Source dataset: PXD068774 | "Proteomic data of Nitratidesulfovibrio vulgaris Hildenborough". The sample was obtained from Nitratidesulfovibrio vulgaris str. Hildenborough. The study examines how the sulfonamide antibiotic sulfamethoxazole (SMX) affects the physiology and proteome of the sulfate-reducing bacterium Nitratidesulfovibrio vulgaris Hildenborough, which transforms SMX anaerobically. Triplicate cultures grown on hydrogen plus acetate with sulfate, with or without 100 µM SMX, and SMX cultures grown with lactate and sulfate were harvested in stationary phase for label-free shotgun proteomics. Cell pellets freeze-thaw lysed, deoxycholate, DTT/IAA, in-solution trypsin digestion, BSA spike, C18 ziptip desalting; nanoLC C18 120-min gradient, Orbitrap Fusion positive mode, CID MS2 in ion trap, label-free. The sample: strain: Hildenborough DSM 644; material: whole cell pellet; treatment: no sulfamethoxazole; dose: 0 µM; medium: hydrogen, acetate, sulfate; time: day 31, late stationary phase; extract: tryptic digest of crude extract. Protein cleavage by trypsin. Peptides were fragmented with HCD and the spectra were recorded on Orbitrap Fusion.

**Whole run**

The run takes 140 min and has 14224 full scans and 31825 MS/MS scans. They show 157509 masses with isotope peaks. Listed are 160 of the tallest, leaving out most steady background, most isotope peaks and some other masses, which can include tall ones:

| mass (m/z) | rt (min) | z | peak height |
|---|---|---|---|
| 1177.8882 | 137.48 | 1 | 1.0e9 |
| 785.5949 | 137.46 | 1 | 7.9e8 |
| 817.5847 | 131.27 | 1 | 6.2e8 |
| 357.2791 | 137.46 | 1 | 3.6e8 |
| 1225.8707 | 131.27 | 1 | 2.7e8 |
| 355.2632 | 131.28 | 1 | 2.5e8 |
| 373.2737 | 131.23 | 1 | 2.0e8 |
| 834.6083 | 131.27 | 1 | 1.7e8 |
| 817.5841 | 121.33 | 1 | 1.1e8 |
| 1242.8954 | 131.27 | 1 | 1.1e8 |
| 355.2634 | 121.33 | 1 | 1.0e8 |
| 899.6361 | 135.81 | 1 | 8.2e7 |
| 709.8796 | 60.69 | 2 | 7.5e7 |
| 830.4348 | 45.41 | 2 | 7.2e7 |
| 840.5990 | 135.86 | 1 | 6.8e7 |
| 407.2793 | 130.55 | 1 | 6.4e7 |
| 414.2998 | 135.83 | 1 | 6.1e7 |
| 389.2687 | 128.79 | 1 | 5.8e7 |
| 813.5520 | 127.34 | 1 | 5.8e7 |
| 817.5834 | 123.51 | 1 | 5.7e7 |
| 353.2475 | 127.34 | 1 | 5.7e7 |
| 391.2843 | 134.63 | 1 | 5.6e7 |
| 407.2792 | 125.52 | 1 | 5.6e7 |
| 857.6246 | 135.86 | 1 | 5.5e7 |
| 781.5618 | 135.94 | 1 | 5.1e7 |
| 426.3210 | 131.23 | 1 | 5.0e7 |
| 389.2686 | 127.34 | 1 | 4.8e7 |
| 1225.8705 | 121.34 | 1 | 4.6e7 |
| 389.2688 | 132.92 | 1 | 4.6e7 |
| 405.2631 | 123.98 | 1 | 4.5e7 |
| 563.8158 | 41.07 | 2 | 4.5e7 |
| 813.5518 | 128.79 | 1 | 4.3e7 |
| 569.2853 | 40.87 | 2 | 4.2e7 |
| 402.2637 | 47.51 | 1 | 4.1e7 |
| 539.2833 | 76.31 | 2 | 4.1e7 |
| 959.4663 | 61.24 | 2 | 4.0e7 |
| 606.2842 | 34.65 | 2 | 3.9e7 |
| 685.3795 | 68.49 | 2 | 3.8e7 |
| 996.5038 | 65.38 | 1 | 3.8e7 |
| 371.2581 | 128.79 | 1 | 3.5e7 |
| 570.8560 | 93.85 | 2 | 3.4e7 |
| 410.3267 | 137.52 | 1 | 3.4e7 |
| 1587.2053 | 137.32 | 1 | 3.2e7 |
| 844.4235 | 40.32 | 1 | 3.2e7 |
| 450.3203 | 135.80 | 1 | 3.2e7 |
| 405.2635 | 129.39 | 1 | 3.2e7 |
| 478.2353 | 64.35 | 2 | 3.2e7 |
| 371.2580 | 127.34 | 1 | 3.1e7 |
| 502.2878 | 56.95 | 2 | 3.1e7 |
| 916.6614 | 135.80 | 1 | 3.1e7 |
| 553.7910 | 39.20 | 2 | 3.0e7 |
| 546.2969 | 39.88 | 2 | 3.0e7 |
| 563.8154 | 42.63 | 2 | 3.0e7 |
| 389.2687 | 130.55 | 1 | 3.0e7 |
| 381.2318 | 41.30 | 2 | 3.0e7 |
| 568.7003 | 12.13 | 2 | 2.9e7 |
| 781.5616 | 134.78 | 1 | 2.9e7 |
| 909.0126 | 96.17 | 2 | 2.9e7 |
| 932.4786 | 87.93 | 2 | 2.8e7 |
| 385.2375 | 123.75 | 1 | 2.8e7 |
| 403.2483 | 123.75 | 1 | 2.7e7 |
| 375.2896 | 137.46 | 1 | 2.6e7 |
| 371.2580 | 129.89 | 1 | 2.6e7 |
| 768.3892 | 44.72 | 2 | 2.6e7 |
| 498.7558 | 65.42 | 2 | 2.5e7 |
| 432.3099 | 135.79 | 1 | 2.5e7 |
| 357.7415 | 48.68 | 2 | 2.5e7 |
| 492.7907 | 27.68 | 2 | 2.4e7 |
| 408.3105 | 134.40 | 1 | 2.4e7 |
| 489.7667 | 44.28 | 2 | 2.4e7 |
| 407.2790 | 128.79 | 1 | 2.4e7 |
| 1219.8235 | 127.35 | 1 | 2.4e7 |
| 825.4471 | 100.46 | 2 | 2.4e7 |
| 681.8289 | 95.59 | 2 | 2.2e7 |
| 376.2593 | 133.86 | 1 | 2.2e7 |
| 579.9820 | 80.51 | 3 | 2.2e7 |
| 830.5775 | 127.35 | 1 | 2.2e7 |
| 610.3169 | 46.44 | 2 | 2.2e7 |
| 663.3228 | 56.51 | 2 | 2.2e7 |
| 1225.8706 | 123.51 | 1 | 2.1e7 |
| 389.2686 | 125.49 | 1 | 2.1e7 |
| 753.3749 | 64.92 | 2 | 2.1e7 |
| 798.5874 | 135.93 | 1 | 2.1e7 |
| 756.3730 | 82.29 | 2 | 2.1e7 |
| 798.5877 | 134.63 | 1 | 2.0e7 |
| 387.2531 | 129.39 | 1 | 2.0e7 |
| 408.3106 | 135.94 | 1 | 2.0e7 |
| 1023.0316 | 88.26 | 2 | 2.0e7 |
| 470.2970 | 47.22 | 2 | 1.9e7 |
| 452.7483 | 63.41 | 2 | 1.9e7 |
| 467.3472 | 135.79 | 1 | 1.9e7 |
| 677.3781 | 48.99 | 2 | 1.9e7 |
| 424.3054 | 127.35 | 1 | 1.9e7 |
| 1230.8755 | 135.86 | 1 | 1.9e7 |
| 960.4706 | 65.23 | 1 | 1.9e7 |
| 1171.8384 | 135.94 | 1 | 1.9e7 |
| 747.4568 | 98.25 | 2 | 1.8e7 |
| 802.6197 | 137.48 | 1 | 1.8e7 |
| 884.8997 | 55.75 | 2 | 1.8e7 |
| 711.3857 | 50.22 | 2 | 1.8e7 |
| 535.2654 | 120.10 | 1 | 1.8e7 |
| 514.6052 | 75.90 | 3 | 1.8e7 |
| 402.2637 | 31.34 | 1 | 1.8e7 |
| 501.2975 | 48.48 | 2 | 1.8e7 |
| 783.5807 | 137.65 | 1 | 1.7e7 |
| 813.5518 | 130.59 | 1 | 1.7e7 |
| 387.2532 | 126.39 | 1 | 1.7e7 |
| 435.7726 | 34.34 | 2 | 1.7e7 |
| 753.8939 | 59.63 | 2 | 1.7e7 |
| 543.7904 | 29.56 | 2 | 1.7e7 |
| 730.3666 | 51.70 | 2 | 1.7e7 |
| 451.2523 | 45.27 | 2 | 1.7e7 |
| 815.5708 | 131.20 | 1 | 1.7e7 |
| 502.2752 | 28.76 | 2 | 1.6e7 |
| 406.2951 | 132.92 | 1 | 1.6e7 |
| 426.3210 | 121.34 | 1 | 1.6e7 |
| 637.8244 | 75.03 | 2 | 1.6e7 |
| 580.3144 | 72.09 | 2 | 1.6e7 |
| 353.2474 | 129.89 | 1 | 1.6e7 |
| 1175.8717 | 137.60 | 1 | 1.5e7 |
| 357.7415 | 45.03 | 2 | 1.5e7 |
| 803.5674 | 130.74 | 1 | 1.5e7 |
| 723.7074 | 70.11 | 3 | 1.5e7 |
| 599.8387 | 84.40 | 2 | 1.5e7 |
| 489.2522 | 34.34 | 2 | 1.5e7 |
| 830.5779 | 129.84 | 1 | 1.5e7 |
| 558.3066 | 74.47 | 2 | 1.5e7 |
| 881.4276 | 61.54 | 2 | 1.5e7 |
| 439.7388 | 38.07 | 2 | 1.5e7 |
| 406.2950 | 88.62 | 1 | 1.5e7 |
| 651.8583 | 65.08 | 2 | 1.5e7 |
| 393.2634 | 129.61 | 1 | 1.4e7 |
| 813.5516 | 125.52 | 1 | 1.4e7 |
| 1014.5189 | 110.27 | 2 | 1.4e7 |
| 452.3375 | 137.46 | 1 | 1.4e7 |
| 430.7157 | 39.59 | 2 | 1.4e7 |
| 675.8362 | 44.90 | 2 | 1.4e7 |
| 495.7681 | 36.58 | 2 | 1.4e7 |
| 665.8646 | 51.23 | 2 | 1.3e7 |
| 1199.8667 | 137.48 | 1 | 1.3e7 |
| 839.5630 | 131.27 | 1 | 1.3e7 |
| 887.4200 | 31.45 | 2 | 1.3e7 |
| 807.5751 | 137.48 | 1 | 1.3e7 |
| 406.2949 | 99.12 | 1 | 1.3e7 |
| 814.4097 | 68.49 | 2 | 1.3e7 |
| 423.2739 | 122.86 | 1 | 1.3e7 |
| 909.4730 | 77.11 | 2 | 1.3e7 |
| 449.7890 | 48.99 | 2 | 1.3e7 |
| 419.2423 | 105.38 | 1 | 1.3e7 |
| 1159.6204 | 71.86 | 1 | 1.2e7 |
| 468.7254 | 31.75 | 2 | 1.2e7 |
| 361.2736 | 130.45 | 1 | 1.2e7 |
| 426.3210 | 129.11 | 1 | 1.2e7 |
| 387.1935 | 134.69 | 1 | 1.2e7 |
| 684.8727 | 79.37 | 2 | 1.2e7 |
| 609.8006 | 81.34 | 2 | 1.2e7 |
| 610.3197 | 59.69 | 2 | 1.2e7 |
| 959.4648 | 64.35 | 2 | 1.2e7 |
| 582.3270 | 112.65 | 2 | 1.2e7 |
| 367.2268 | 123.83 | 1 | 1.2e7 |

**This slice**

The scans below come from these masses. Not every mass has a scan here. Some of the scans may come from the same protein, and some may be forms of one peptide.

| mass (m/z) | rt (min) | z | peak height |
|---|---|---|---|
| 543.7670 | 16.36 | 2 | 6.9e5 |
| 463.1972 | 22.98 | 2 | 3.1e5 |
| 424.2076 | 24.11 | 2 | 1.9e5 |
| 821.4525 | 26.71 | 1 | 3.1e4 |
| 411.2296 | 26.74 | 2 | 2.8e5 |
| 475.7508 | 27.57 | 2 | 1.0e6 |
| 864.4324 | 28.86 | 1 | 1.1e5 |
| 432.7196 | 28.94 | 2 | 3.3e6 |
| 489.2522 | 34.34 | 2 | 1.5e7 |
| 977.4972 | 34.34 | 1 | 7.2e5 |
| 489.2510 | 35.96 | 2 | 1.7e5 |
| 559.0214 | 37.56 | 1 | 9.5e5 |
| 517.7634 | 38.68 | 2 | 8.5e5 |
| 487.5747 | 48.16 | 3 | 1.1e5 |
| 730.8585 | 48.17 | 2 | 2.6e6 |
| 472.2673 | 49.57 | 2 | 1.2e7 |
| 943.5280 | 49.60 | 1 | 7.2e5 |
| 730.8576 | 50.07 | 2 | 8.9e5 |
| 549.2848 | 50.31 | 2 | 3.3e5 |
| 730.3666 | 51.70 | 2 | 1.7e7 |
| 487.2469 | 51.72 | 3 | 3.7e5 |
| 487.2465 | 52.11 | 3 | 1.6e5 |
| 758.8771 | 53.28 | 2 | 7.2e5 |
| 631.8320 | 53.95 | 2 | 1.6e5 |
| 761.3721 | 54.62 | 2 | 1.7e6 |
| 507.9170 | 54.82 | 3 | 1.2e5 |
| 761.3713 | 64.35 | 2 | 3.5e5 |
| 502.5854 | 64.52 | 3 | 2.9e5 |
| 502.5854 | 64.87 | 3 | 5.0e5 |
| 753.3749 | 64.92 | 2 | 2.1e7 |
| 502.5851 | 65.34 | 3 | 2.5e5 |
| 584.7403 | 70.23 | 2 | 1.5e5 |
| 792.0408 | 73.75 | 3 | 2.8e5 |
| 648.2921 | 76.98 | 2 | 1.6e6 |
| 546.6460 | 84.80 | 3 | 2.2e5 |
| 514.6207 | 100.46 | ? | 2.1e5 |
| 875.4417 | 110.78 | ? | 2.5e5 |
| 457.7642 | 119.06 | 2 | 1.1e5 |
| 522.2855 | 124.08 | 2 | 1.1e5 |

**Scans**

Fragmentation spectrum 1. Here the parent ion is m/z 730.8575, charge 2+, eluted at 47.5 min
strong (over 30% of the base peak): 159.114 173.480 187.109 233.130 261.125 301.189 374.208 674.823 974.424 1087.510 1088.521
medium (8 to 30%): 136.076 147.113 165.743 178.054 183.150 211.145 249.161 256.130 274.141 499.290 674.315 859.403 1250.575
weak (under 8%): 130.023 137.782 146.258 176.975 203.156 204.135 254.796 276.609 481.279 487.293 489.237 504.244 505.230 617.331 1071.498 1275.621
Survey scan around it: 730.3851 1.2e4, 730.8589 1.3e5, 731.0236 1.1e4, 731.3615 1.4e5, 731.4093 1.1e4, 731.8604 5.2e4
Proposed peptide: IPYIN[+0.9840]EAC[+57.0215]PTPGK (firm, 99%)
Protein: sulfate adenylyltransferase (sat, Q72CI8)
Peak labels: 147.113 is y1, 204.135 is y2, 301.189 is y3, 499.290 is y5, 859.403 is y8, 974.424 is y9, 1087.510 is y10, 1250.575 is y11, 674.315 is y12^2, 211.145 is b2, 374.208 is b3, 487.293 is b4, 187.109 is y2-NH3, 481.279 is y5-H2O, 183.150 is a2, 233.130 is int. PY-CO, 256.130 is int. TPG, 261.125 is int. PY, 489.237 is int. PYIN[+0.9840], 136.076 is imm. Y

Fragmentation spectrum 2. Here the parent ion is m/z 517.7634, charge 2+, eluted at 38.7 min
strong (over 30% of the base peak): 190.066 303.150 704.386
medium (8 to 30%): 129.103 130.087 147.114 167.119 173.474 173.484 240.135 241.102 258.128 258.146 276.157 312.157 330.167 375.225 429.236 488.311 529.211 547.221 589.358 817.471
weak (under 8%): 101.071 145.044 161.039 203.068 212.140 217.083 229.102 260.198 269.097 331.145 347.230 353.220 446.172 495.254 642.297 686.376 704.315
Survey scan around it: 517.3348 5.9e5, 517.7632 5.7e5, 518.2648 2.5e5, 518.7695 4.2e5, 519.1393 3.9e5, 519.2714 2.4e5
Proposed peptide: [+57.0215]-C[+57.0215]IDTLVEK (fair, 75%)
Protein: sulfate adenylyltransferase (sat, Q72CI8), if the peptide is right
Peak labels: 147.114 is y1, 276.157 is y2, 375.225 is y3, 488.311 is y4, 589.358 is y5, 704.386 is y6, 817.471 is y7, 331.145 is b2, 446.172 is b3, 547.221 is b4, 129.103 is y1-H2O, 130.087 is y1-NH3, 258.146 is y2-H2O, 686.376 is y6-H2O, 529.211 is b4-H2O, 642.297 is b5-H2O, 190.066 is a1, 303.150 is a2, 217.083 is int. DT, 312.157 is int. IDT-H2O, 330.167 is int. IDT, 429.236 is int. DTLV

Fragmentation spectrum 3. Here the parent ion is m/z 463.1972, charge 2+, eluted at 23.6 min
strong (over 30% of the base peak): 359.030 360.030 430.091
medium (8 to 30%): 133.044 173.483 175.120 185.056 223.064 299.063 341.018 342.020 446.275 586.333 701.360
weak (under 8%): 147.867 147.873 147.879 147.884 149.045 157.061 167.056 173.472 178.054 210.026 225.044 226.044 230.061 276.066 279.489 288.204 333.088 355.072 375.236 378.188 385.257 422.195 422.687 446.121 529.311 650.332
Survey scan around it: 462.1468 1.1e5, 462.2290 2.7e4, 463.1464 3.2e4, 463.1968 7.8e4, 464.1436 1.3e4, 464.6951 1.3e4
Proposed peptide: C[+57.0215]DGM[+15.9949]ASLR (good, 90%)
Protein: sulfate adenylyltransferase (sat, Q72CI8)
Peak labels: 175.120 is y1, 288.204 is y2, 375.236 is y3, 446.275 is y4, 650.332 is y6, 276.066 is b2, 333.088 is b3, 529.311 is y5-CH4SO, 586.333 is y6-CH4SO, 701.360 is y7-CH4SO, 133.044 is a1

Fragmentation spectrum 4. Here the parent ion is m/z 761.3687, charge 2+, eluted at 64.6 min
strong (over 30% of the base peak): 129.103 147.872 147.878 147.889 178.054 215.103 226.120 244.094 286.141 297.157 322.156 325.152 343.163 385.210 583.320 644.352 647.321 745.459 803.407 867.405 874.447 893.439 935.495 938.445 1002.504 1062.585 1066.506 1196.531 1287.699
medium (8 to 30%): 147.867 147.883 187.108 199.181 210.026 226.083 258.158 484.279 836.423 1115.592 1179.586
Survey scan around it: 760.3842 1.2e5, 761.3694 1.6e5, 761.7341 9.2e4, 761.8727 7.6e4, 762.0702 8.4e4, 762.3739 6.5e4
Proposed peptide: ENVIQAGYPLDM[+15.9949]R (firm, 99%)
Protein: sulfate adenylyltransferase (sat, Q72CI8)
Peak labels: 322.156 is y2, 647.321 is y5, 867.405 is y7, 938.445 is y8, 1066.506 is y9, 1179.586 is y10, 244.094 is b2, 343.163 is b3, 258.158 is y2-CH4SO, 583.320 is y5-CH4SO, 803.407 is y7-CH4SO, 874.447 is y8-CH4SO, 1002.504 is y9-CH4SO, 1115.592 is y10-CH4SO, 226.083 is b2-H2O, 325.152 is b3-H2O
Looks chimeric with: DVAVVVEDPAPQTTDTAVTVVR (3+, m/z 761.40): 215.103 is b2, 286.141 is b3, 385.210 is b4, 484.279 is b5, 745.459 is y7, 1062.585 is y10, 1287.699 is y12

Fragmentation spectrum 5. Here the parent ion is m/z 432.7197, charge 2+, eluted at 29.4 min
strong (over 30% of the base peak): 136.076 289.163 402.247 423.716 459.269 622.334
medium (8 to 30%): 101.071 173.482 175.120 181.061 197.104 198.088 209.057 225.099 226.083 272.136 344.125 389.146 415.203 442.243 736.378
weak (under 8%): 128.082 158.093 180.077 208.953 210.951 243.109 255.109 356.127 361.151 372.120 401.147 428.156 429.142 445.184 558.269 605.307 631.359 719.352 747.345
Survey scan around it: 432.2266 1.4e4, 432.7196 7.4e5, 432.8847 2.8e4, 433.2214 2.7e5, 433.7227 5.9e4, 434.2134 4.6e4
Proposed peptide: QNYGINR (firm, 99%)
Protein: sulfate adenylyltransferase (sat, Q72CI8)
Peak labels: 175.120 is y1, 289.163 is y2, 402.247 is y3, 459.269 is y4, 622.334 is y5, 736.378 is y6, 243.109 is b2, 158.093 is y1-NH3, 272.136 is y2-NH3, 442.243 is y4-NH3, 605.307 is y5-NH3, 719.352 is y6-NH3, 225.099 is b2-H2O, 226.083 is b2-NH3, 389.146 is b3-NH3, 445.184 is b4-H2O, 558.269 is b5-H2O, 101.071 is a1, 423.716 is prec-H2O^2, 136.076 is imm. Y

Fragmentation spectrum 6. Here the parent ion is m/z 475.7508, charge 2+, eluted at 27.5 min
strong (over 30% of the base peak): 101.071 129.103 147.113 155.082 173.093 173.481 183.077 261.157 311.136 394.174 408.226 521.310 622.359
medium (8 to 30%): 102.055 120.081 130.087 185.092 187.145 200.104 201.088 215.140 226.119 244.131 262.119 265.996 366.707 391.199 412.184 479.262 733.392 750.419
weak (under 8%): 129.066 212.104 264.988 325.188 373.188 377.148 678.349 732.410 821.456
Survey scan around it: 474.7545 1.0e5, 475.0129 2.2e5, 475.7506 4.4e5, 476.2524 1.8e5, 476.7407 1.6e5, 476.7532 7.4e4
Proposed peptide: EAQTIFNK (firm, 99%)
Protein: sulfate adenylyltransferase (sat, Q72CI8)
Peak labels: 147.113 is y1, 261.157 is y2, 408.226 is y3, 521.310 is y4, 622.359 is y5, 750.419 is y6, 821.456 is y7, 201.088 is b2, 129.103 is y1-H2O, 130.087 is y1-NH3, 244.131 is y2-NH3, 391.199 is y3-NH3, 732.410 is y6-H2O, 733.392 is y6-NH3, 366.707 is y6-H2O^2, 183.077 is b2-H2O, 311.136 is b3-H2O, 412.184 is b4-H2O, 102.055 is a1, 173.093 is a2, 187.145 is int. TI-CO, 200.104 is int. AQ, 215.140 is int. TI, 262.119 is int. FN, 101.071 is imm. Q, 120.081 is imm. F

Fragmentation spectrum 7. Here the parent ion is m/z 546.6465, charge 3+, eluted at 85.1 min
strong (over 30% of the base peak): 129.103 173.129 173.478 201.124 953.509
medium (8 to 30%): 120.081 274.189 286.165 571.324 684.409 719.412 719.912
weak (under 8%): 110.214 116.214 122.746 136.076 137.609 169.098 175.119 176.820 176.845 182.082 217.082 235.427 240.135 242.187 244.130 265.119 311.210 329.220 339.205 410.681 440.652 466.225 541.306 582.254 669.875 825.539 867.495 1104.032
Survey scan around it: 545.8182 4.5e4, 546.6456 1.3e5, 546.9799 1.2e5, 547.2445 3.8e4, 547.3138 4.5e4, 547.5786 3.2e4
Proposed peptide: SLVGSLKPGDIPAEVR (firm, 99%)
Protein: sulfate adenylyltransferase (sat, Q72CI8)
Peak labels: 175.119 is y1, 274.189 is y2, 571.324 is y5, 286.165 is y5^2, 684.409 is y6, 953.509 is y9, 541.306 is y10^2, 669.875 is y13^2, 719.412 is y14^2, 201.124 is b2, 339.205 is b4-H2O, 173.129 is a2, 169.098 is int. PA, 242.187 is int. LK, 244.130 is int. VGS, 311.210 is int. SLK-H2O, 329.220 is int. SLK, 719.912 is y14^2 isotope

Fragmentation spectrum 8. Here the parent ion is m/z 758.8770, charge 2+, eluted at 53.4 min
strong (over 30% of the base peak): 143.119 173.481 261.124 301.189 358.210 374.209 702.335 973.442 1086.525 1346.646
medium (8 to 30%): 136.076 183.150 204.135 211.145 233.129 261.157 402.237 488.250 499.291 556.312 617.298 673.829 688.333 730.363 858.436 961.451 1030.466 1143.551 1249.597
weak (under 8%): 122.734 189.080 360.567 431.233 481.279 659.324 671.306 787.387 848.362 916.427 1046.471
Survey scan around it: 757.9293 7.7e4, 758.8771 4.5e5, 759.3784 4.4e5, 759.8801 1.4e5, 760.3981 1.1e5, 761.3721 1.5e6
Compared with scan 1, the neutral mass is about 56.04 Da heavier. Shared peaks include that scan's y2, y3 and y5.
Proposed peptide: [+57.0215]-IPYINEAC[+57.0215]PTPGK (fair, 70%)
Protein: sulfate adenylyltransferase (sat, Q72CI8), if the peptide is right
Peak labels: 204.135 is y2, 301.189 is y3, 402.237 is y4, 499.291 is y5, 659.324 is y6, 730.363 is y7, 973.442 is y9, 1086.525 is y10, 1249.597 is y11, 1346.646 is y12, 673.829 is y12^2, 431.233 is b3, 858.436 is b7, 481.279 is y5-H2O, 143.119 is a1, 233.129 is int. PY-CO, 261.124 is int. PY, 374.209 is int. PYI, 488.250 is int. PYIN, 617.298 is int. PYINE, 688.333 is int. PYINEA, 136.076 is imm. Y

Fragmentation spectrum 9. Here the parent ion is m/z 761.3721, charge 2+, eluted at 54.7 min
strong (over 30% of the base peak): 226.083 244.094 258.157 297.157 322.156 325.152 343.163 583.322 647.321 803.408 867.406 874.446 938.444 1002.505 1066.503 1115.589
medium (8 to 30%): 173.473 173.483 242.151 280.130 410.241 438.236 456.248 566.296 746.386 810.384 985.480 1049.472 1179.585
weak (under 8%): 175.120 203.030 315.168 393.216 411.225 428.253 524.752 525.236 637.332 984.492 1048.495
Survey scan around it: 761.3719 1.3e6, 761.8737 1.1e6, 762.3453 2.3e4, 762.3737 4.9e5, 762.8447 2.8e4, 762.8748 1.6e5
The same precursor as scan 4, but 10 min earlier. The peaks in common include that scan's b2, b3, y2, y5, y7, y8, y9 and y10.
Proposed peptide: ENVIQAGYPLDM[+15.9949]R (firm, 99%)
Protein: sulfate adenylyltransferase (sat, Q72CI8)
Peak labels: 175.120 is y1, 322.156 is y2, 647.321 is y5, 810.384 is y6, 867.406 is y7, 938.444 is y8, 1066.503 is y9, 1179.585 is y10, 244.094 is b2, 343.163 is b3, 456.248 is b4, 258.157 is y2-CH4SO, 583.322 is y5-CH4SO, 746.386 is y6-CH4SO, 803.408 is y7-CH4SO, 874.446 is y8-CH4SO, 1002.505 is y9-CH4SO, 1048.495 is y9-H2O, 1049.472 is y9-NH3, 524.752 is y9-H2O^2, 525.236 is y9-NH3^2, 1115.589 is y10-CH4SO, 226.083 is b2-H2O, 325.152 is b3-H2O, 438.236 is b4-H2O, 566.296 is b5-H2O, 637.332 is b6-H2O, 315.168 is a3, 428.253 is a4, 242.151 is int. IQ

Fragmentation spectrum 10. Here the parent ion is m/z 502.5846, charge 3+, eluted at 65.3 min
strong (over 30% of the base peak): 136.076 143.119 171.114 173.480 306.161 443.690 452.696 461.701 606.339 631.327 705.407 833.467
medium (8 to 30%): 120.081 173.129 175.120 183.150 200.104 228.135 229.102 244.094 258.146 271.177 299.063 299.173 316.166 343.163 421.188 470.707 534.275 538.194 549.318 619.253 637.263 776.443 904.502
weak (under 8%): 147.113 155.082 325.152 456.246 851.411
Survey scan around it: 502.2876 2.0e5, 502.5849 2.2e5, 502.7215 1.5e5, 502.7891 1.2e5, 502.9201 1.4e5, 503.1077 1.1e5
Against scan 4, the neutral mass is about 15.99 Da lighter. Shared peaks include scan 4's b2 and b3. Moved by the same mass: that scan's y2 to 306.161, y5 to 631.327, y7 to 851.411.
Proposed peptide: ENVIQAGYPLDMR (firm, 99%)
Protein: sulfate adenylyltransferase (sat, Q72CI8)
Peak labels: 175.120 is y1, 306.161 is y2, 421.188 is y3, 534.275 is y4, 631.327 is y5, 316.166 is y5^2, 851.411 is y7, 244.094 is b2, 343.163 is b3, 456.246 is b4, 325.152 is b3-H2O, 136.076 is imm. Y
Looks chimeric with: VAGAVGFNLR (2+, m/z 502.29): 171.114 is b2, 228.135 is b3, 299.173 is b4, 549.318 is y4, 606.339 is y5, 705.407 is y6, 776.443 is y7, 833.467 is y8, 904.502 is y9

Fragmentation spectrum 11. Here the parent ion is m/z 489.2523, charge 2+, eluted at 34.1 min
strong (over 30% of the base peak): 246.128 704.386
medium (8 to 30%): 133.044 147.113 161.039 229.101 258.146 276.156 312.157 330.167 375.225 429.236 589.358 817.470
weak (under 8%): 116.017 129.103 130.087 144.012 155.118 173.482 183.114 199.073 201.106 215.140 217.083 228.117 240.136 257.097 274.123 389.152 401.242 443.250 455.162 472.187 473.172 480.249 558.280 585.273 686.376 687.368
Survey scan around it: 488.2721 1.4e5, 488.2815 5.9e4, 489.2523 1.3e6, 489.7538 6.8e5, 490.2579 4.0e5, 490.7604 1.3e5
Proposed peptide: C[+57.0215]IDTLVEK (firm, 99%)
Protein: sulfate adenylyltransferase (sat, Q72CI8)
Peak labels: 147.113 is y1, 276.156 is y2, 375.225 is y3, 589.358 is y5, 704.386 is y6, 817.470 is y7, 274.123 is b2, 389.152 is b3, 129.103 is y1-H2O, 130.087 is y1-NH3, 258.146 is y2-H2O, 686.376 is y6-H2O, 472.187 is b4-H2O, 585.273 is b5-H2O, 133.044 is a1, 246.128 is a2, 480.249 is prec-H2O^2, 199.073 is int. DT-H2O, 215.140 is int. TL, 217.083 is int. DT, 312.157 is int. IDT-H2O, 330.167 is int. IDT, 429.236 is int. DTLV, 443.250 is int. IDTL

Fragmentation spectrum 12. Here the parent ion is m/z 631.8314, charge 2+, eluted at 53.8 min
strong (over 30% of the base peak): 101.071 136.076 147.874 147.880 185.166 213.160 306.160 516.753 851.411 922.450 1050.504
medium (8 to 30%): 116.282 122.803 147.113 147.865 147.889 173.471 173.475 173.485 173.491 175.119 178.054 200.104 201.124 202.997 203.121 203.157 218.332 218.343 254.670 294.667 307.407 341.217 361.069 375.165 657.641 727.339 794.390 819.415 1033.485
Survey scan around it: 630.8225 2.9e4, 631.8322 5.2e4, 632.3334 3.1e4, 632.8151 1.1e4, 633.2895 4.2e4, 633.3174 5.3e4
Compared with scan 10, this peptide measures about 243.08 Da lighter. Recurring here: scan 10's y1, y2 and y7. Shifted by that mass: that scan's b4 to 213.160 (b2 here).
Proposed peptide: VIQAGYPLDMR (firm, 99%)
Protein: sulfate adenylyltransferase (sat, Q72CI8)
Peak labels: 175.119 is y1, 306.160 is y2, 794.390 is y6, 851.411 is y7, 922.450 is y8, 1050.504 is y9, 213.160 is b2, 341.217 is b3, 1033.485 is y9-NH3, 516.753 is y9-H2O^2, 185.166 is a2, 200.104 is int. QA, 101.071 is imm. Q, 136.076 is imm. Y

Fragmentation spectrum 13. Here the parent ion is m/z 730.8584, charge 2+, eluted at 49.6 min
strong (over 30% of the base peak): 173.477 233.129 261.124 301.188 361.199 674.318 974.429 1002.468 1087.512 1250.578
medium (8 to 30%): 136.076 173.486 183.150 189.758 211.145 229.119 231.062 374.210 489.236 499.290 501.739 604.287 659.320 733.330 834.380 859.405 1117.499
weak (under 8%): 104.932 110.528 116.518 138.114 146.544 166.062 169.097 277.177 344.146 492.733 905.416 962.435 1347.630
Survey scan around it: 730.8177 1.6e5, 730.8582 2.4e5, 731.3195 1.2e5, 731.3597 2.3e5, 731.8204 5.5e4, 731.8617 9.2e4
The same precursor as scan 1, but 2 min later. The peaks in common include scan 1's b3, y3, y5, y8, y9, y10, y11 and y12^2.
Proposed peptide: IPYIN[+0.9840]EAC[+57.0215]PTPGK (firm, 99%)
Protein: sulfate adenylyltransferase (sat, Q72CI8)
Peak labels: 301.188 is y3, 499.290 is y5, 659.320 is y6, 859.405 is y8, 974.429 is y9, 1087.512 is y10, 1250.578 is y11, 1347.630 is y12, 674.318 is y12^2, 211.145 is b2, 374.210 is b3, 962.435 is b8, 183.150 is a2, 229.119 is int. IN[+0.9840], 233.129 is int. PY-CO, 261.124 is int. PY, 489.236 is int. PYIN[+0.9840], 136.076 is imm. Y

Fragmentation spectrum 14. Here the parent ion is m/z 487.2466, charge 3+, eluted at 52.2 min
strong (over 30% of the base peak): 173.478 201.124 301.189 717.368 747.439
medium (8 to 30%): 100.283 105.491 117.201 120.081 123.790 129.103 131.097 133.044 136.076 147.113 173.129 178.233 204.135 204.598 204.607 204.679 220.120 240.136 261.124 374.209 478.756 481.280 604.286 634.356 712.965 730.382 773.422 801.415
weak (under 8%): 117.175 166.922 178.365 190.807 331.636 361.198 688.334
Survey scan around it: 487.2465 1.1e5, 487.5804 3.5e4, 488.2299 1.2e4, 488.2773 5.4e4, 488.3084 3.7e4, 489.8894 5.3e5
Relative to scan 1, this peptide measures about 0.98 Da lighter. Recurring here: that scan's b3, y1, y2 and y3.
Proposed peptide: IPYINEAC[+57.0215]PTPGK (firm, 99%)
Protein: sulfate adenylyltransferase (sat, Q72CI8)
Peak labels: 147.113 is y1, 204.135 is y2, 301.189 is y3, 374.209 is b3, 730.382 is b6, 801.415 is b7, 129.103 is y1-H2O, 481.280 is y5-H2O, 773.422 is a7, 688.334 is int. PYINEA, 133.044 is imm. C(cam), 136.076 is imm. Y

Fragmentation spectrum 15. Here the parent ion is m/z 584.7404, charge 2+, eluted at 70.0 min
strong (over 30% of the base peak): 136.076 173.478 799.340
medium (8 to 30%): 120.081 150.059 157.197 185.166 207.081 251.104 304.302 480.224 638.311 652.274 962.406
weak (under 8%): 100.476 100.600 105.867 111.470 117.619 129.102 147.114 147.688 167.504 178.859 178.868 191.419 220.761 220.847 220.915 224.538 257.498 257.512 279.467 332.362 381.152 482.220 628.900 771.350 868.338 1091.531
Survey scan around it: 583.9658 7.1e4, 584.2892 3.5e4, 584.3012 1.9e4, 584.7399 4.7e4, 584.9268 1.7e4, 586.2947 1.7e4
Proposed peptide: DHAGVGDFYGM (firm, 99%)
Protein: sulfate adenylyltransferase (sat, Q72CI8)
Peak labels: 150.059 is y1, 207.081 is y2, 381.152 is b4, 480.224 is b5, 652.274 is b7, 799.340 is b8, 962.406 is b9, 771.350 is a8, 120.081 is imm. F, 136.076 is imm. Y

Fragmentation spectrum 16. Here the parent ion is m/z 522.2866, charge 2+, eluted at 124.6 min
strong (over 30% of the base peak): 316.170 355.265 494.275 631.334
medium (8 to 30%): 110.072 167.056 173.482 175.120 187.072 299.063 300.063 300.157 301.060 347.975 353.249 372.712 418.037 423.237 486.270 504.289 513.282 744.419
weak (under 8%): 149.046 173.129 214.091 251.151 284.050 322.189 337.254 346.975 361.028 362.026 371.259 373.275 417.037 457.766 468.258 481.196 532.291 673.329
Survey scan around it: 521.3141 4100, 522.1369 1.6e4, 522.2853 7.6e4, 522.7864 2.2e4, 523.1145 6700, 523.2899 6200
Proposed peptide: EGLLHATFR (firm, 99%)
Protein: sulfate adenylyltransferase (sat, Q72CI8)
Peak labels: 175.120 is y1, 322.189 is y2, 423.237 is y3, 494.275 is y4, 631.334 is y5, 316.170 is y5^2, 744.419 is y6, 372.712 is y6^2, 457.766 is y8^2, 187.072 is b2, 300.157 is b3, 532.291 is b5-H2O, 513.282 is prec-H2O^2, 251.151 is int. LH, 110.072 is imm. H

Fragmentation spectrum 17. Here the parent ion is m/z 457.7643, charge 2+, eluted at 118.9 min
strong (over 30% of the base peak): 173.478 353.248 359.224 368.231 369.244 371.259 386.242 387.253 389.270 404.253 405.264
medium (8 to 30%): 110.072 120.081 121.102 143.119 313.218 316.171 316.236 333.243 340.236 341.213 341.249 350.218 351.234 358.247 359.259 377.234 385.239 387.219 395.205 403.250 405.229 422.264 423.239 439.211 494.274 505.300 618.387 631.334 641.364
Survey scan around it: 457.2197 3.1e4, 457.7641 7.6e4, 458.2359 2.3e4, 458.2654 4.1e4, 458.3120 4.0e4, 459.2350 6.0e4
Proposed peptide: GLLHATFR (tentative, 40%)
Protein: sulfate adenylyltransferase (sat, Q72CI8), if the peptide is right
Peak labels: 423.239 is y3, 494.274 is y4, 631.334 is y5, 316.171 is y5^2, 405.229 is y3-H2O, 403.250 is b4-H2O, 143.119 is a2, 110.072 is imm. H, 120.081 is imm. F

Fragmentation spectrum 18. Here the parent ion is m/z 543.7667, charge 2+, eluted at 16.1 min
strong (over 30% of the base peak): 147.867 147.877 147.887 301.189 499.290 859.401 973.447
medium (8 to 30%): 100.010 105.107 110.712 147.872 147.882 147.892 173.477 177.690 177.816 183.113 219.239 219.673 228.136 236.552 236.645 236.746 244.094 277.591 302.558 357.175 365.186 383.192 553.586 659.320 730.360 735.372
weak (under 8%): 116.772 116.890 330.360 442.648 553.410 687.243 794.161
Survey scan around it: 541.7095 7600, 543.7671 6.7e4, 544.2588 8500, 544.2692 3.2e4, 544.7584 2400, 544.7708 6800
Against scan 1, this peptide measures about 374.18 Da lighter. Recurring here: scan 1's y3, y5 and y8.
Proposed peptide: INEAC[+57.0215]PTPGK (firm, 99%)
Protein: sulfate adenylyltransferase (sat, Q72CI8)
Peak labels: 301.189 is y3, 499.290 is y5, 659.320 is y6, 730.360 is y7, 859.401 is y8, 973.447 is y9, 228.136 is b2, 357.175 is b3

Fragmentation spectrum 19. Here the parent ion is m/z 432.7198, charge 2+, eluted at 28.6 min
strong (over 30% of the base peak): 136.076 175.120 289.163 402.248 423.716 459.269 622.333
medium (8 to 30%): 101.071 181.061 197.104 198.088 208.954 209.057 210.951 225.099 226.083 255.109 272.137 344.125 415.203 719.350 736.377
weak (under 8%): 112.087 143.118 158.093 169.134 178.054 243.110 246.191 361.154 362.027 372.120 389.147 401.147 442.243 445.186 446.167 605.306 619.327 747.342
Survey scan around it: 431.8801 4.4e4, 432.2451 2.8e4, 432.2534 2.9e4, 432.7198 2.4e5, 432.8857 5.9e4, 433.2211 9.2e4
Same precursor as scan 5. Shared peaks include scan 5's b2, y1, y2, y3, y4, y5 and y6.
Proposed peptide: QNYGINR (firm, 99%)
Protein: sulfate adenylyltransferase (sat, Q72CI8)
Peak labels: 175.120 is y1, 289.163 is y2, 402.248 is y3, 459.269 is y4, 622.333 is y5, 736.377 is y6, 243.110 is b2, 158.093 is y1-NH3, 272.137 is y2-NH3, 442.243 is y4-NH3, 605.306 is y5-NH3, 719.350 is y6-NH3, 225.099 is b2-H2O, 226.083 is b2-NH3, 389.147 is b3-NH3, 445.186 is b4-H2O, 446.167 is b4-NH3, 101.071 is a1, 423.716 is prec-H2O^2, 112.087 is imm. R-NH3, 136.076 is imm. Y

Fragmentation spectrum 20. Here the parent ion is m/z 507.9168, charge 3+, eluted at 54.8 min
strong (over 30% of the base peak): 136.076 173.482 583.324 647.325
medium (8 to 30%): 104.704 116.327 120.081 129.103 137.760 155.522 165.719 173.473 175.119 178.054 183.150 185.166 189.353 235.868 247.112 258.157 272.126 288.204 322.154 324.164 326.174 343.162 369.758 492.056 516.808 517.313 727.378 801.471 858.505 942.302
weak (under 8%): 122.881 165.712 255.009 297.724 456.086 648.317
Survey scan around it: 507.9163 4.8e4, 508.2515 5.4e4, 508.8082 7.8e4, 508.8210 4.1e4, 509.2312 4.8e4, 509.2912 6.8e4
The same neutral mass as scan 9, in a different charge state and at about the same time. The peaks in common include that scan's b3, y1, y2 and y5.
Proposed peptide: ENVIQAGYPLDM[+15.9949]R (good, 90%)
Protein: sulfate adenylyltransferase (sat, Q72CI8)
Peak labels: 175.119 is y1, 322.154 is y2, 647.325 is y5, 324.164 is y5^2, 343.162 is b3, 258.157 is y2-CH4SO, 583.324 is y5-CH4SO, 326.174 is int. PLD, 136.076 is imm. Y

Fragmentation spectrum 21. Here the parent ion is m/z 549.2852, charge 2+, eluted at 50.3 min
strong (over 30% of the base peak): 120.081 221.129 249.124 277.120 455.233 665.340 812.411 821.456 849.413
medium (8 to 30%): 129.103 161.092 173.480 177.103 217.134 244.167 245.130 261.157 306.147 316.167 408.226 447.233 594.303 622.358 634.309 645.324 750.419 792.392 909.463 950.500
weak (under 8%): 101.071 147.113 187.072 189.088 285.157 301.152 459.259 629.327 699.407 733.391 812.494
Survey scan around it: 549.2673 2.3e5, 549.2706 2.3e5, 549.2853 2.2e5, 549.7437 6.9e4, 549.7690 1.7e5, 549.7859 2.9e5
Compared with scan 6, this peptide measures about 147.07 Da heavier. The peaks in common include that scan's y1, y2, y3, y5, y6 and y7.
Proposed peptide: FEAQTIFNK (firm, 99%)
Protein: sulfate adenylyltransferase (sat, Q72CI8)
Peak labels: 147.113 is y1, 261.157 is y2, 408.226 is y3, 622.358 is y5, 750.419 is y6, 821.456 is y7, 950.500 is y8, 277.120 is b2, 129.103 is y1-H2O, 733.391 is y6-NH3, 249.124 is a2, 301.152 is int. AQT, 101.071 is imm. Q, 120.081 is imm. F

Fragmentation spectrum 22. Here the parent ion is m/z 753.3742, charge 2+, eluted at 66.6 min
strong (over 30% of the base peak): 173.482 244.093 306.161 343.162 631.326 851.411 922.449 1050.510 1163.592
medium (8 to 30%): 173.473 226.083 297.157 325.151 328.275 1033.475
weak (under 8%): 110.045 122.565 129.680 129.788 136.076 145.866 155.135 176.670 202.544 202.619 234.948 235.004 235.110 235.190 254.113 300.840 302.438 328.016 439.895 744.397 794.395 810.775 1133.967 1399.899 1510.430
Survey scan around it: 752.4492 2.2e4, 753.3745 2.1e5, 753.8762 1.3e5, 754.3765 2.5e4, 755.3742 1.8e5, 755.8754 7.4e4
The same neutral mass as scan 10, in a different charge state. The peaks in common include scan 10's b2, b3, y2, y5 and y7.
Proposed peptide: ENVIQAGYPLDMR (firm, 99%)
Protein: sulfate adenylyltransferase (sat, Q72CI8)
Peak labels: 306.161 is y2, 631.326 is y5, 794.395 is y6, 851.411 is y7, 922.449 is y8, 1050.510 is y9, 1163.592 is y10, 244.093 is b2, 343.162 is b3, 1033.475 is y9-NH3, 226.083 is b2-H2O, 325.151 is b3-H2O, 136.076 is imm. Y

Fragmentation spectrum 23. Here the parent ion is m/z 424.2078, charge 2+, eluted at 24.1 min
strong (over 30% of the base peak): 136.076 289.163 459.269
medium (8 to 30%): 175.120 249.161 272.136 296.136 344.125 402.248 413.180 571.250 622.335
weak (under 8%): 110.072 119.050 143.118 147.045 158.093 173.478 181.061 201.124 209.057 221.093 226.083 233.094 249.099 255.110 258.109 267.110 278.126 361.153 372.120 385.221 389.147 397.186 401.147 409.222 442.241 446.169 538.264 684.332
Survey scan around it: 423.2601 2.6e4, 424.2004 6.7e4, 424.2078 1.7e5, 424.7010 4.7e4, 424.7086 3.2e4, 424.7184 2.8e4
Relative to scan 5, this peptide measures about 17.02 Da lighter. Shared peaks include scan 5's y1, y2, y3, y4 and y5. Moved by the same mass: that scan's b2 to 226.083.
Proposed peptide: [-17.0265]-QNYGINR (firm, 99%)
Protein: sulfate adenylyltransferase (sat, Q72CI8)
Peak labels: 175.120 is y1, 289.163 is y2, 402.248 is y3, 459.269 is y4, 622.335 is y5, 226.083 is b2, 389.147 is b3, 446.169 is b4, 158.093 is y1-NH3, 272.136 is y2-NH3, 385.221 is y3-NH3, 442.241 is y4-NH3, 209.057 is b2-NH3, 372.120 is b3-NH3, 361.153 is a3, 221.093 is int. YG, 136.076 is imm. Y

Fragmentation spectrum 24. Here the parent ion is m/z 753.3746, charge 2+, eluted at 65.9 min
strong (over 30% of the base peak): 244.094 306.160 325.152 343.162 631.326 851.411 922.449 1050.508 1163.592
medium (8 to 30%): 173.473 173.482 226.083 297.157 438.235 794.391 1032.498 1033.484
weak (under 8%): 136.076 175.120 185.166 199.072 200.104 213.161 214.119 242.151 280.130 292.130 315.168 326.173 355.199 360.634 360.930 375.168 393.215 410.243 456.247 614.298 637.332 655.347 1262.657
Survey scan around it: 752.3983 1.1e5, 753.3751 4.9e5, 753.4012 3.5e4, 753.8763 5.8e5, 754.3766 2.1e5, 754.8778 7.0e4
The same precursor as scan 22. Shared peaks include that scan's b3, y2, y5, y6, y7, y8, y9 and y10.
Proposed peptide: ENVIQAGYPLDMR (firm, 99%)
Protein: sulfate adenylyltransferase (sat, Q72CI8)
Peak labels: 175.120 is y1, 306.160 is y2, 631.326 is y5, 794.391 is y6, 851.411 is y7, 922.449 is y8, 1050.508 is y9, 1163.592 is y10, 1262.657 is y11, 244.094 is b2, 343.162 is b3, 456.247 is b4, 655.347 is b6, 614.298 is y5-NH3, 1032.498 is y9-H2O, 1033.484 is y9-NH3, 226.083 is b2-H2O, 325.152 is b3-H2O, 438.235 is b4-H2O, 637.332 is b6-H2O, 315.168 is a3, 185.166 is int. VI-CO, 200.104 is int. QA, 213.161 is int. VI, 214.119 is int. NV, 242.151 is int. IQ, 292.130 is int. AGY, 326.173 is int. PLD, 136.076 is imm. Y

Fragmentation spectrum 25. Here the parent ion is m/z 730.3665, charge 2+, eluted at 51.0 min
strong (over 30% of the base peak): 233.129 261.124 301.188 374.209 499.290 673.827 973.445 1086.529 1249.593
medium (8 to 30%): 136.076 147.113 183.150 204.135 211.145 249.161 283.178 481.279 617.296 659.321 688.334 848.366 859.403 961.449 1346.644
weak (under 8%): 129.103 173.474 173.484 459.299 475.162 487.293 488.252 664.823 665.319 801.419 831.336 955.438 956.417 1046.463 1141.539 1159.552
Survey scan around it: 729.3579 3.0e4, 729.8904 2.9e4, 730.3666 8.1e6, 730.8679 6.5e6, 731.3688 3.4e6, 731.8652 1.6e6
Same neutral mass as scan 14, in a different charge state. The peaks in common include that scan's b3, b7, y1, y2 and y3.
Proposed peptide: IPYINEAC[+57.0215]PTPGK (firm, 99%)
Protein: sulfate adenylyltransferase (sat, Q72CI8)
Peak labels: 147.113 is y1, 204.135 is y2, 301.188 is y3, 499.290 is y5, 659.321 is y6, 859.403 is y8, 973.445 is y9, 1086.529 is y10, 1249.593 is y11, 1346.644 is y12, 673.827 is y12^2, 211.145 is b2, 374.209 is b3, 487.293 is b4, 801.419 is b7, 961.449 is b8, 1159.552 is b10, 129.103 is y1-H2O, 283.178 is y3-H2O, 481.279 is y5-H2O, 955.438 is y9-H2O, 956.417 is y9-NH3, 664.823 is y12-H2O^2, 665.319 is y12-NH3^2, 1141.539 is b10-H2O, 183.150 is a2, 459.299 is a4, 233.129 is int. PY-CO, 261.124 is int. PY, 475.162 is int. NEAC[+57.0215], 488.252 is int. PYIN, 617.296 is int. PYINE, 688.334 is int. PYINEA, 136.076 is imm. Y

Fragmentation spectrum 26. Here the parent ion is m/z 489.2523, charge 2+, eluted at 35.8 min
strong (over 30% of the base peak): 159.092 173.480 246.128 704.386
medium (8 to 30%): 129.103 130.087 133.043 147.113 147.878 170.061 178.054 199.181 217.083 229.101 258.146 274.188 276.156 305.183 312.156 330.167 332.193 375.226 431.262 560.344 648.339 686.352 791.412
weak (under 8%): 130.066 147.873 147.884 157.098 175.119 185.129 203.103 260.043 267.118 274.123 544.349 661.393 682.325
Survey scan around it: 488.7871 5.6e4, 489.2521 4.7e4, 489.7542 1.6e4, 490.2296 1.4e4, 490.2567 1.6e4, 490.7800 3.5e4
Same precursor as scan 11, but 2 min later. Shared peaks include that scan's b2, y1, y2, y3 and y6.
Proposed peptide: C[+57.0215]IDTLVEK (firm, 99%)
Protein: sulfate adenylyltransferase (sat, Q72CI8)
Peak labels: 147.113 is y1, 276.156 is y2, 375.226 is y3, 704.386 is y6, 274.123 is b2, 129.103 is y1-H2O, 130.087 is y1-NH3, 258.146 is y2-H2O, 133.043 is a1, 246.128 is a2, 217.083 is int. DT, 312.156 is int. IDT-H2O, 330.167 is int. IDT

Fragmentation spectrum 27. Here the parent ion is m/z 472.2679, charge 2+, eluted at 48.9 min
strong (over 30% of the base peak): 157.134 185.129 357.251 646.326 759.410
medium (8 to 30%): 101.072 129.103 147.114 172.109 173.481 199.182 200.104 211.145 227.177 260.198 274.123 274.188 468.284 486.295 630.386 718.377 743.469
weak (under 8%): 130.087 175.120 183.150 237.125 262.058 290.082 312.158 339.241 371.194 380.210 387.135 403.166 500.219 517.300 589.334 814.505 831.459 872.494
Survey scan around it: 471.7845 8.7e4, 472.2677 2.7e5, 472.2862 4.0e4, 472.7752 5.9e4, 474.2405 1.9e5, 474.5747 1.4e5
Proposed peptide: ALLC[+57.0215]EPLK (firm, 99%)
Protein: sulfate adenylyltransferase (sat, Q72CI8)
Peak labels: 147.114 is y1, 260.198 is y2, 357.251 is y3, 486.295 is y4, 646.326 is y5, 759.410 is y6, 380.210 is y6^2, 872.494 is y7, 185.129 is b2, 129.103 is y1-H2O, 130.087 is y1-NH3, 339.241 is y3-H2O, 468.284 is y4-H2O, 157.134 is a2, 183.150 is int. PL-CO, 199.182 is int. LL-CO, 211.145 is int. PL, 227.177 is int. LL, 274.123 is int. LC[+57.0215], 290.082 is int. C[+57.0215]E, 387.135 is int. C[+57.0215]EP, 403.166 is int. LC[+57.0215]E, 500.219 is int. LC[+57.0215]EP

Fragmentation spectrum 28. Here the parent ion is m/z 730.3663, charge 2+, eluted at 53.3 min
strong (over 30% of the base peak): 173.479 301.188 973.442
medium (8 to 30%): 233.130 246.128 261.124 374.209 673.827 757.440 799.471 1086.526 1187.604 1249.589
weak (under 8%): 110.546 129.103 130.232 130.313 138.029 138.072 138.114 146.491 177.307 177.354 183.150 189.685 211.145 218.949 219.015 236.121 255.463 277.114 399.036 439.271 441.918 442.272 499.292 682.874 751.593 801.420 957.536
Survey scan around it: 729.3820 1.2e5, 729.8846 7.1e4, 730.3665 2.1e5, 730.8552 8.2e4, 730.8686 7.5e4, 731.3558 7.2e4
Same neutral mass as scan 14, in a different charge state. Shared peaks include scan 14's b3, b7 and y3.
Proposed peptide: IPYINEAC[+57.0215]PTPGK (firm, 99%)
Protein: sulfate adenylyltransferase (sat, Q72CI8)
Peak labels: 301.188 is y3, 499.292 is y5, 973.442 is y9, 1086.526 is y10, 1249.589 is y11, 673.827 is y12^2, 211.145 is b2, 374.209 is b3, 801.420 is b7, 129.103 is y1-H2O, 183.150 is a2

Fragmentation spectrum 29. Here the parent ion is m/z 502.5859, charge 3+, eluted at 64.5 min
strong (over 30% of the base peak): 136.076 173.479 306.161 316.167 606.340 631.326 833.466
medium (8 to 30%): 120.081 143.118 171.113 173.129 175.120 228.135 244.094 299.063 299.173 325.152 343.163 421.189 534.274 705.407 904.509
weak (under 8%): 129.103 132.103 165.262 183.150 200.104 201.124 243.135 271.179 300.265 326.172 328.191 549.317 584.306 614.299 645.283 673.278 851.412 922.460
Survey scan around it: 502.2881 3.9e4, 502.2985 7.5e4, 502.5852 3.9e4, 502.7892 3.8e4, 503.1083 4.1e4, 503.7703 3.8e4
Same neutral mass as scan 24, at another charge. Shared peaks include that scan's b2, b3, y1, y2, y5 and y7.
Proposed peptide: ENVIQAGYPLDMR (firm, 99%)
Protein: sulfate adenylyltransferase (sat, Q72CI8)
Peak labels: 175.120 is y1, 306.161 is y2, 421.189 is y3, 534.274 is y4, 631.326 is y5, 316.167 is y5^2, 851.412 is y7, 244.094 is b2, 343.163 is b3, 584.306 is b5, 614.299 is y5-NH3, 325.152 is b3-H2O, 200.104 is int. QA, 326.172 is int. PLD, 136.076 is imm. Y
Looks chimeric with: VAGAVGFNLR (2+, m/z 502.29): 171.113 is b2, 228.135 is b3, 299.173 is b4, 549.317 is y4, 606.340 is y5, 705.407 is y6, 833.466 is y8, 904.509 is y9

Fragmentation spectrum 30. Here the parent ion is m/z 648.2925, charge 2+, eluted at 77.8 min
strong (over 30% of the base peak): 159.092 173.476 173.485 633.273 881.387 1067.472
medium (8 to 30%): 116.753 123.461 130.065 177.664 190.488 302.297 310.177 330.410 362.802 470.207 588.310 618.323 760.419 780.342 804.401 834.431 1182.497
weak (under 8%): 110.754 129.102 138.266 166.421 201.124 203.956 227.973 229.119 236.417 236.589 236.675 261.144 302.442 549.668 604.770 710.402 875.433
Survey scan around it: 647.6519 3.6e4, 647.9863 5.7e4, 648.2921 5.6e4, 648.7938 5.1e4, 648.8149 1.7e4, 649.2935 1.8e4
Proposed peptide: IDWTFYC[+57.0215]YK (firm, 99%)
Protein: sulfate adenylyltransferase (sat, Q72CI8)
Peak labels: 310.177 is y2, 470.207 is y3, 633.273 is y4, 780.342 is y5, 881.387 is y6, 1067.472 is y7, 1182.497 is y8, 229.119 is b2, 129.102 is y1-H2O, 201.124 is a2, 159.092 is imm. W

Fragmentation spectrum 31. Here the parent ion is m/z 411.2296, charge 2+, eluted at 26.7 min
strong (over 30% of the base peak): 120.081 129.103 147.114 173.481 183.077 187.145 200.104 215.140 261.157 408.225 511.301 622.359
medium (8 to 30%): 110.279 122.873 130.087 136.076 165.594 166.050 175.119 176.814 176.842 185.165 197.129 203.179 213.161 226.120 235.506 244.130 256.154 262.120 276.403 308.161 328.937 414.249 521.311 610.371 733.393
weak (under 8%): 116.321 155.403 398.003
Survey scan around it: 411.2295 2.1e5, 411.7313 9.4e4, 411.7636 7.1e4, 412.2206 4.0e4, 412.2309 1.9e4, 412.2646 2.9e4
Against scan 6, this peptide measures about 129.04 Da lighter. Recurring here: that scan's y1, y2, y3, y4 and y5.
Proposed peptide: AQTIFNK (firm, 99%)
Protein: sulfate adenylyltransferase (sat, Q72CI8)
Peak labels: 147.114 is y1, 261.157 is y2, 408.225 is y3, 521.311 is y4, 622.359 is y5, 200.104 is b2, 129.103 is y1-H2O, 130.087 is y1-NH3, 244.130 is y2-NH3, 733.393 is y6-NH3, 183.077 is b2-NH3, 187.145 is int. TI-CO, 197.129 is int. TI-H2O, 215.140 is int. TI, 262.120 is int. FN, 120.081 is imm. F

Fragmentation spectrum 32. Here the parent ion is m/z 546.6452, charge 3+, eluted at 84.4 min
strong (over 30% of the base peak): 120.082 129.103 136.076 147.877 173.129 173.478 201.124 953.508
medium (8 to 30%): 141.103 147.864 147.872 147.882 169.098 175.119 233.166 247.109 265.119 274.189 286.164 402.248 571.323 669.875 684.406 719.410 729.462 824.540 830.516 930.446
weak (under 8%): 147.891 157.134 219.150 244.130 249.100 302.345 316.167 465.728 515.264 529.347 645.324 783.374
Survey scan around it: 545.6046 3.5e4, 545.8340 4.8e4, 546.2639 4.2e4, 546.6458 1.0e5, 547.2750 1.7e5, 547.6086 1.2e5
The same precursor as scan 7. The peaks in common include that scan's y1, y2, y5, y5^2, y6, y9, y13^2 and y14^2.
Proposed peptide: SLVGSLKPGDIPAEVR (good, 90%)
Protein: sulfate adenylyltransferase (sat, Q72CI8)
Peak labels: 175.119 is y1, 274.189 is y2, 571.323 is y5, 286.164 is y5^2, 684.406 is y6, 953.508 is y9, 669.875 is y13^2, 719.410 is y14^2, 201.124 is b2, 173.129 is a2, 141.103 is int. PA-CO, 169.098 is int. PA, 244.130 is int. VGS

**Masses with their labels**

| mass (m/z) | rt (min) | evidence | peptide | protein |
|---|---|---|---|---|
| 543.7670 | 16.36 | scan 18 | INEAC[+57.0215]PTPGK | sat |
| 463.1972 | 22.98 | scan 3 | C[+57.0215]DGM[+15.9949]ASLR | sat |
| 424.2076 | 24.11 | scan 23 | [-17.0265]-QNYGINR | sat |
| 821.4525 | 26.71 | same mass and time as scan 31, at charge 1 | AQTIFNK | sat |
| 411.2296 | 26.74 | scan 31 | AQTIFNK | sat |
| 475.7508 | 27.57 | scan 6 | EAQTIFNK | sat |
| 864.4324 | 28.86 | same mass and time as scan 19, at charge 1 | QNYGINR | sat |
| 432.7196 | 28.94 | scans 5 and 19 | QNYGINR | sat |
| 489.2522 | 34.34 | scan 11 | C[+57.0215]IDTLVEK | sat |
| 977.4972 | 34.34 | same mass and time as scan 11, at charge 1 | C[+57.0215]IDTLVEK | sat |
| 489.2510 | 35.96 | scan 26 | C[+57.0215]IDTLVEK | sat |
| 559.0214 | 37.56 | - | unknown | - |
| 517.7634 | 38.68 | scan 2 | [+57.0215]-C[+57.0215]IDTLVEK (uncertain) | sat, if the peptide is right |
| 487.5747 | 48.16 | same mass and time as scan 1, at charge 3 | IPYIN[+0.9840]EAC[+57.0215]PTPGK | sat |
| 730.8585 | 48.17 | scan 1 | IPYIN[+0.9840]EAC[+57.0215]PTPGK | sat |
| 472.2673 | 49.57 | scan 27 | ALLC[+57.0215]EPLK | sat |
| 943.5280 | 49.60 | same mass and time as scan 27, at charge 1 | ALLC[+57.0215]EPLK | sat |
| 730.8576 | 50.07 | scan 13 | IPYIN[+0.9840]EAC[+57.0215]PTPGK | sat |
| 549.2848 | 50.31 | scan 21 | FEAQTIFNK | sat |
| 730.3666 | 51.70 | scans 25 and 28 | IPYINEAC[+57.0215]PTPGK | sat |
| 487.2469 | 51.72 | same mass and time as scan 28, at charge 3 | IPYINEAC[+57.0215]PTPGK | sat |
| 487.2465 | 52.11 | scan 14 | IPYINEAC[+57.0215]PTPGK | sat |
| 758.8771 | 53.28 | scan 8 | [+57.0215]-IPYINEAC[+57.0215]PTPGK (uncertain) | sat, if the peptide is right |
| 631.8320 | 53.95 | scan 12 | VIQAGYPLDMR | sat |
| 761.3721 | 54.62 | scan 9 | ENVIQAGYPLDM[+15.9949]R | sat |
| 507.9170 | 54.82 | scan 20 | ENVIQAGYPLDM[+15.9949]R | sat |
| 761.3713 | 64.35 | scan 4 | ENVIQAGYPLDM[+15.9949]R | sat |
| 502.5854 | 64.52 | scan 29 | ENVIQAGYPLDMR | sat |
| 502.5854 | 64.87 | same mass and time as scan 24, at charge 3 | ENVIQAGYPLDMR | sat |
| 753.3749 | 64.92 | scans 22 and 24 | ENVIQAGYPLDMR | sat |
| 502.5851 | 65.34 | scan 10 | ENVIQAGYPLDMR | sat |
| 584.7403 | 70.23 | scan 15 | DHAGVGDFYGM | sat |
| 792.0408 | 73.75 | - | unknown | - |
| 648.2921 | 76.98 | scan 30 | IDWTFYC[+57.0215]YK | sat |
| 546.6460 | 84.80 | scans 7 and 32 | SLVGSLKPGDIPAEVR | sat |
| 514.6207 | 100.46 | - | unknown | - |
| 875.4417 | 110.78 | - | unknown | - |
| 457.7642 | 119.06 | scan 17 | GLLHATFR (only a guess) | sat, if the peptide is right |
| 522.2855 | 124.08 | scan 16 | EGLLHATFR | sat |

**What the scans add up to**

- Scans 1, 3, 4, 5, 6, 7, 9, 10, 11, 12, 13, 14, 15, 16, 18, 19, 20, 21, 22, 23, 24, 25, 26, 27, 28, 29, 30, 31 and 32: 15 peptides of sulfate adenylyltransferase (sat, Q72CI8). These scans cover residues 237-252, 255-262, 267-279, 285-300 and 306-363 of its 427 residues. Scans 2, 8 and 17 may belong here too.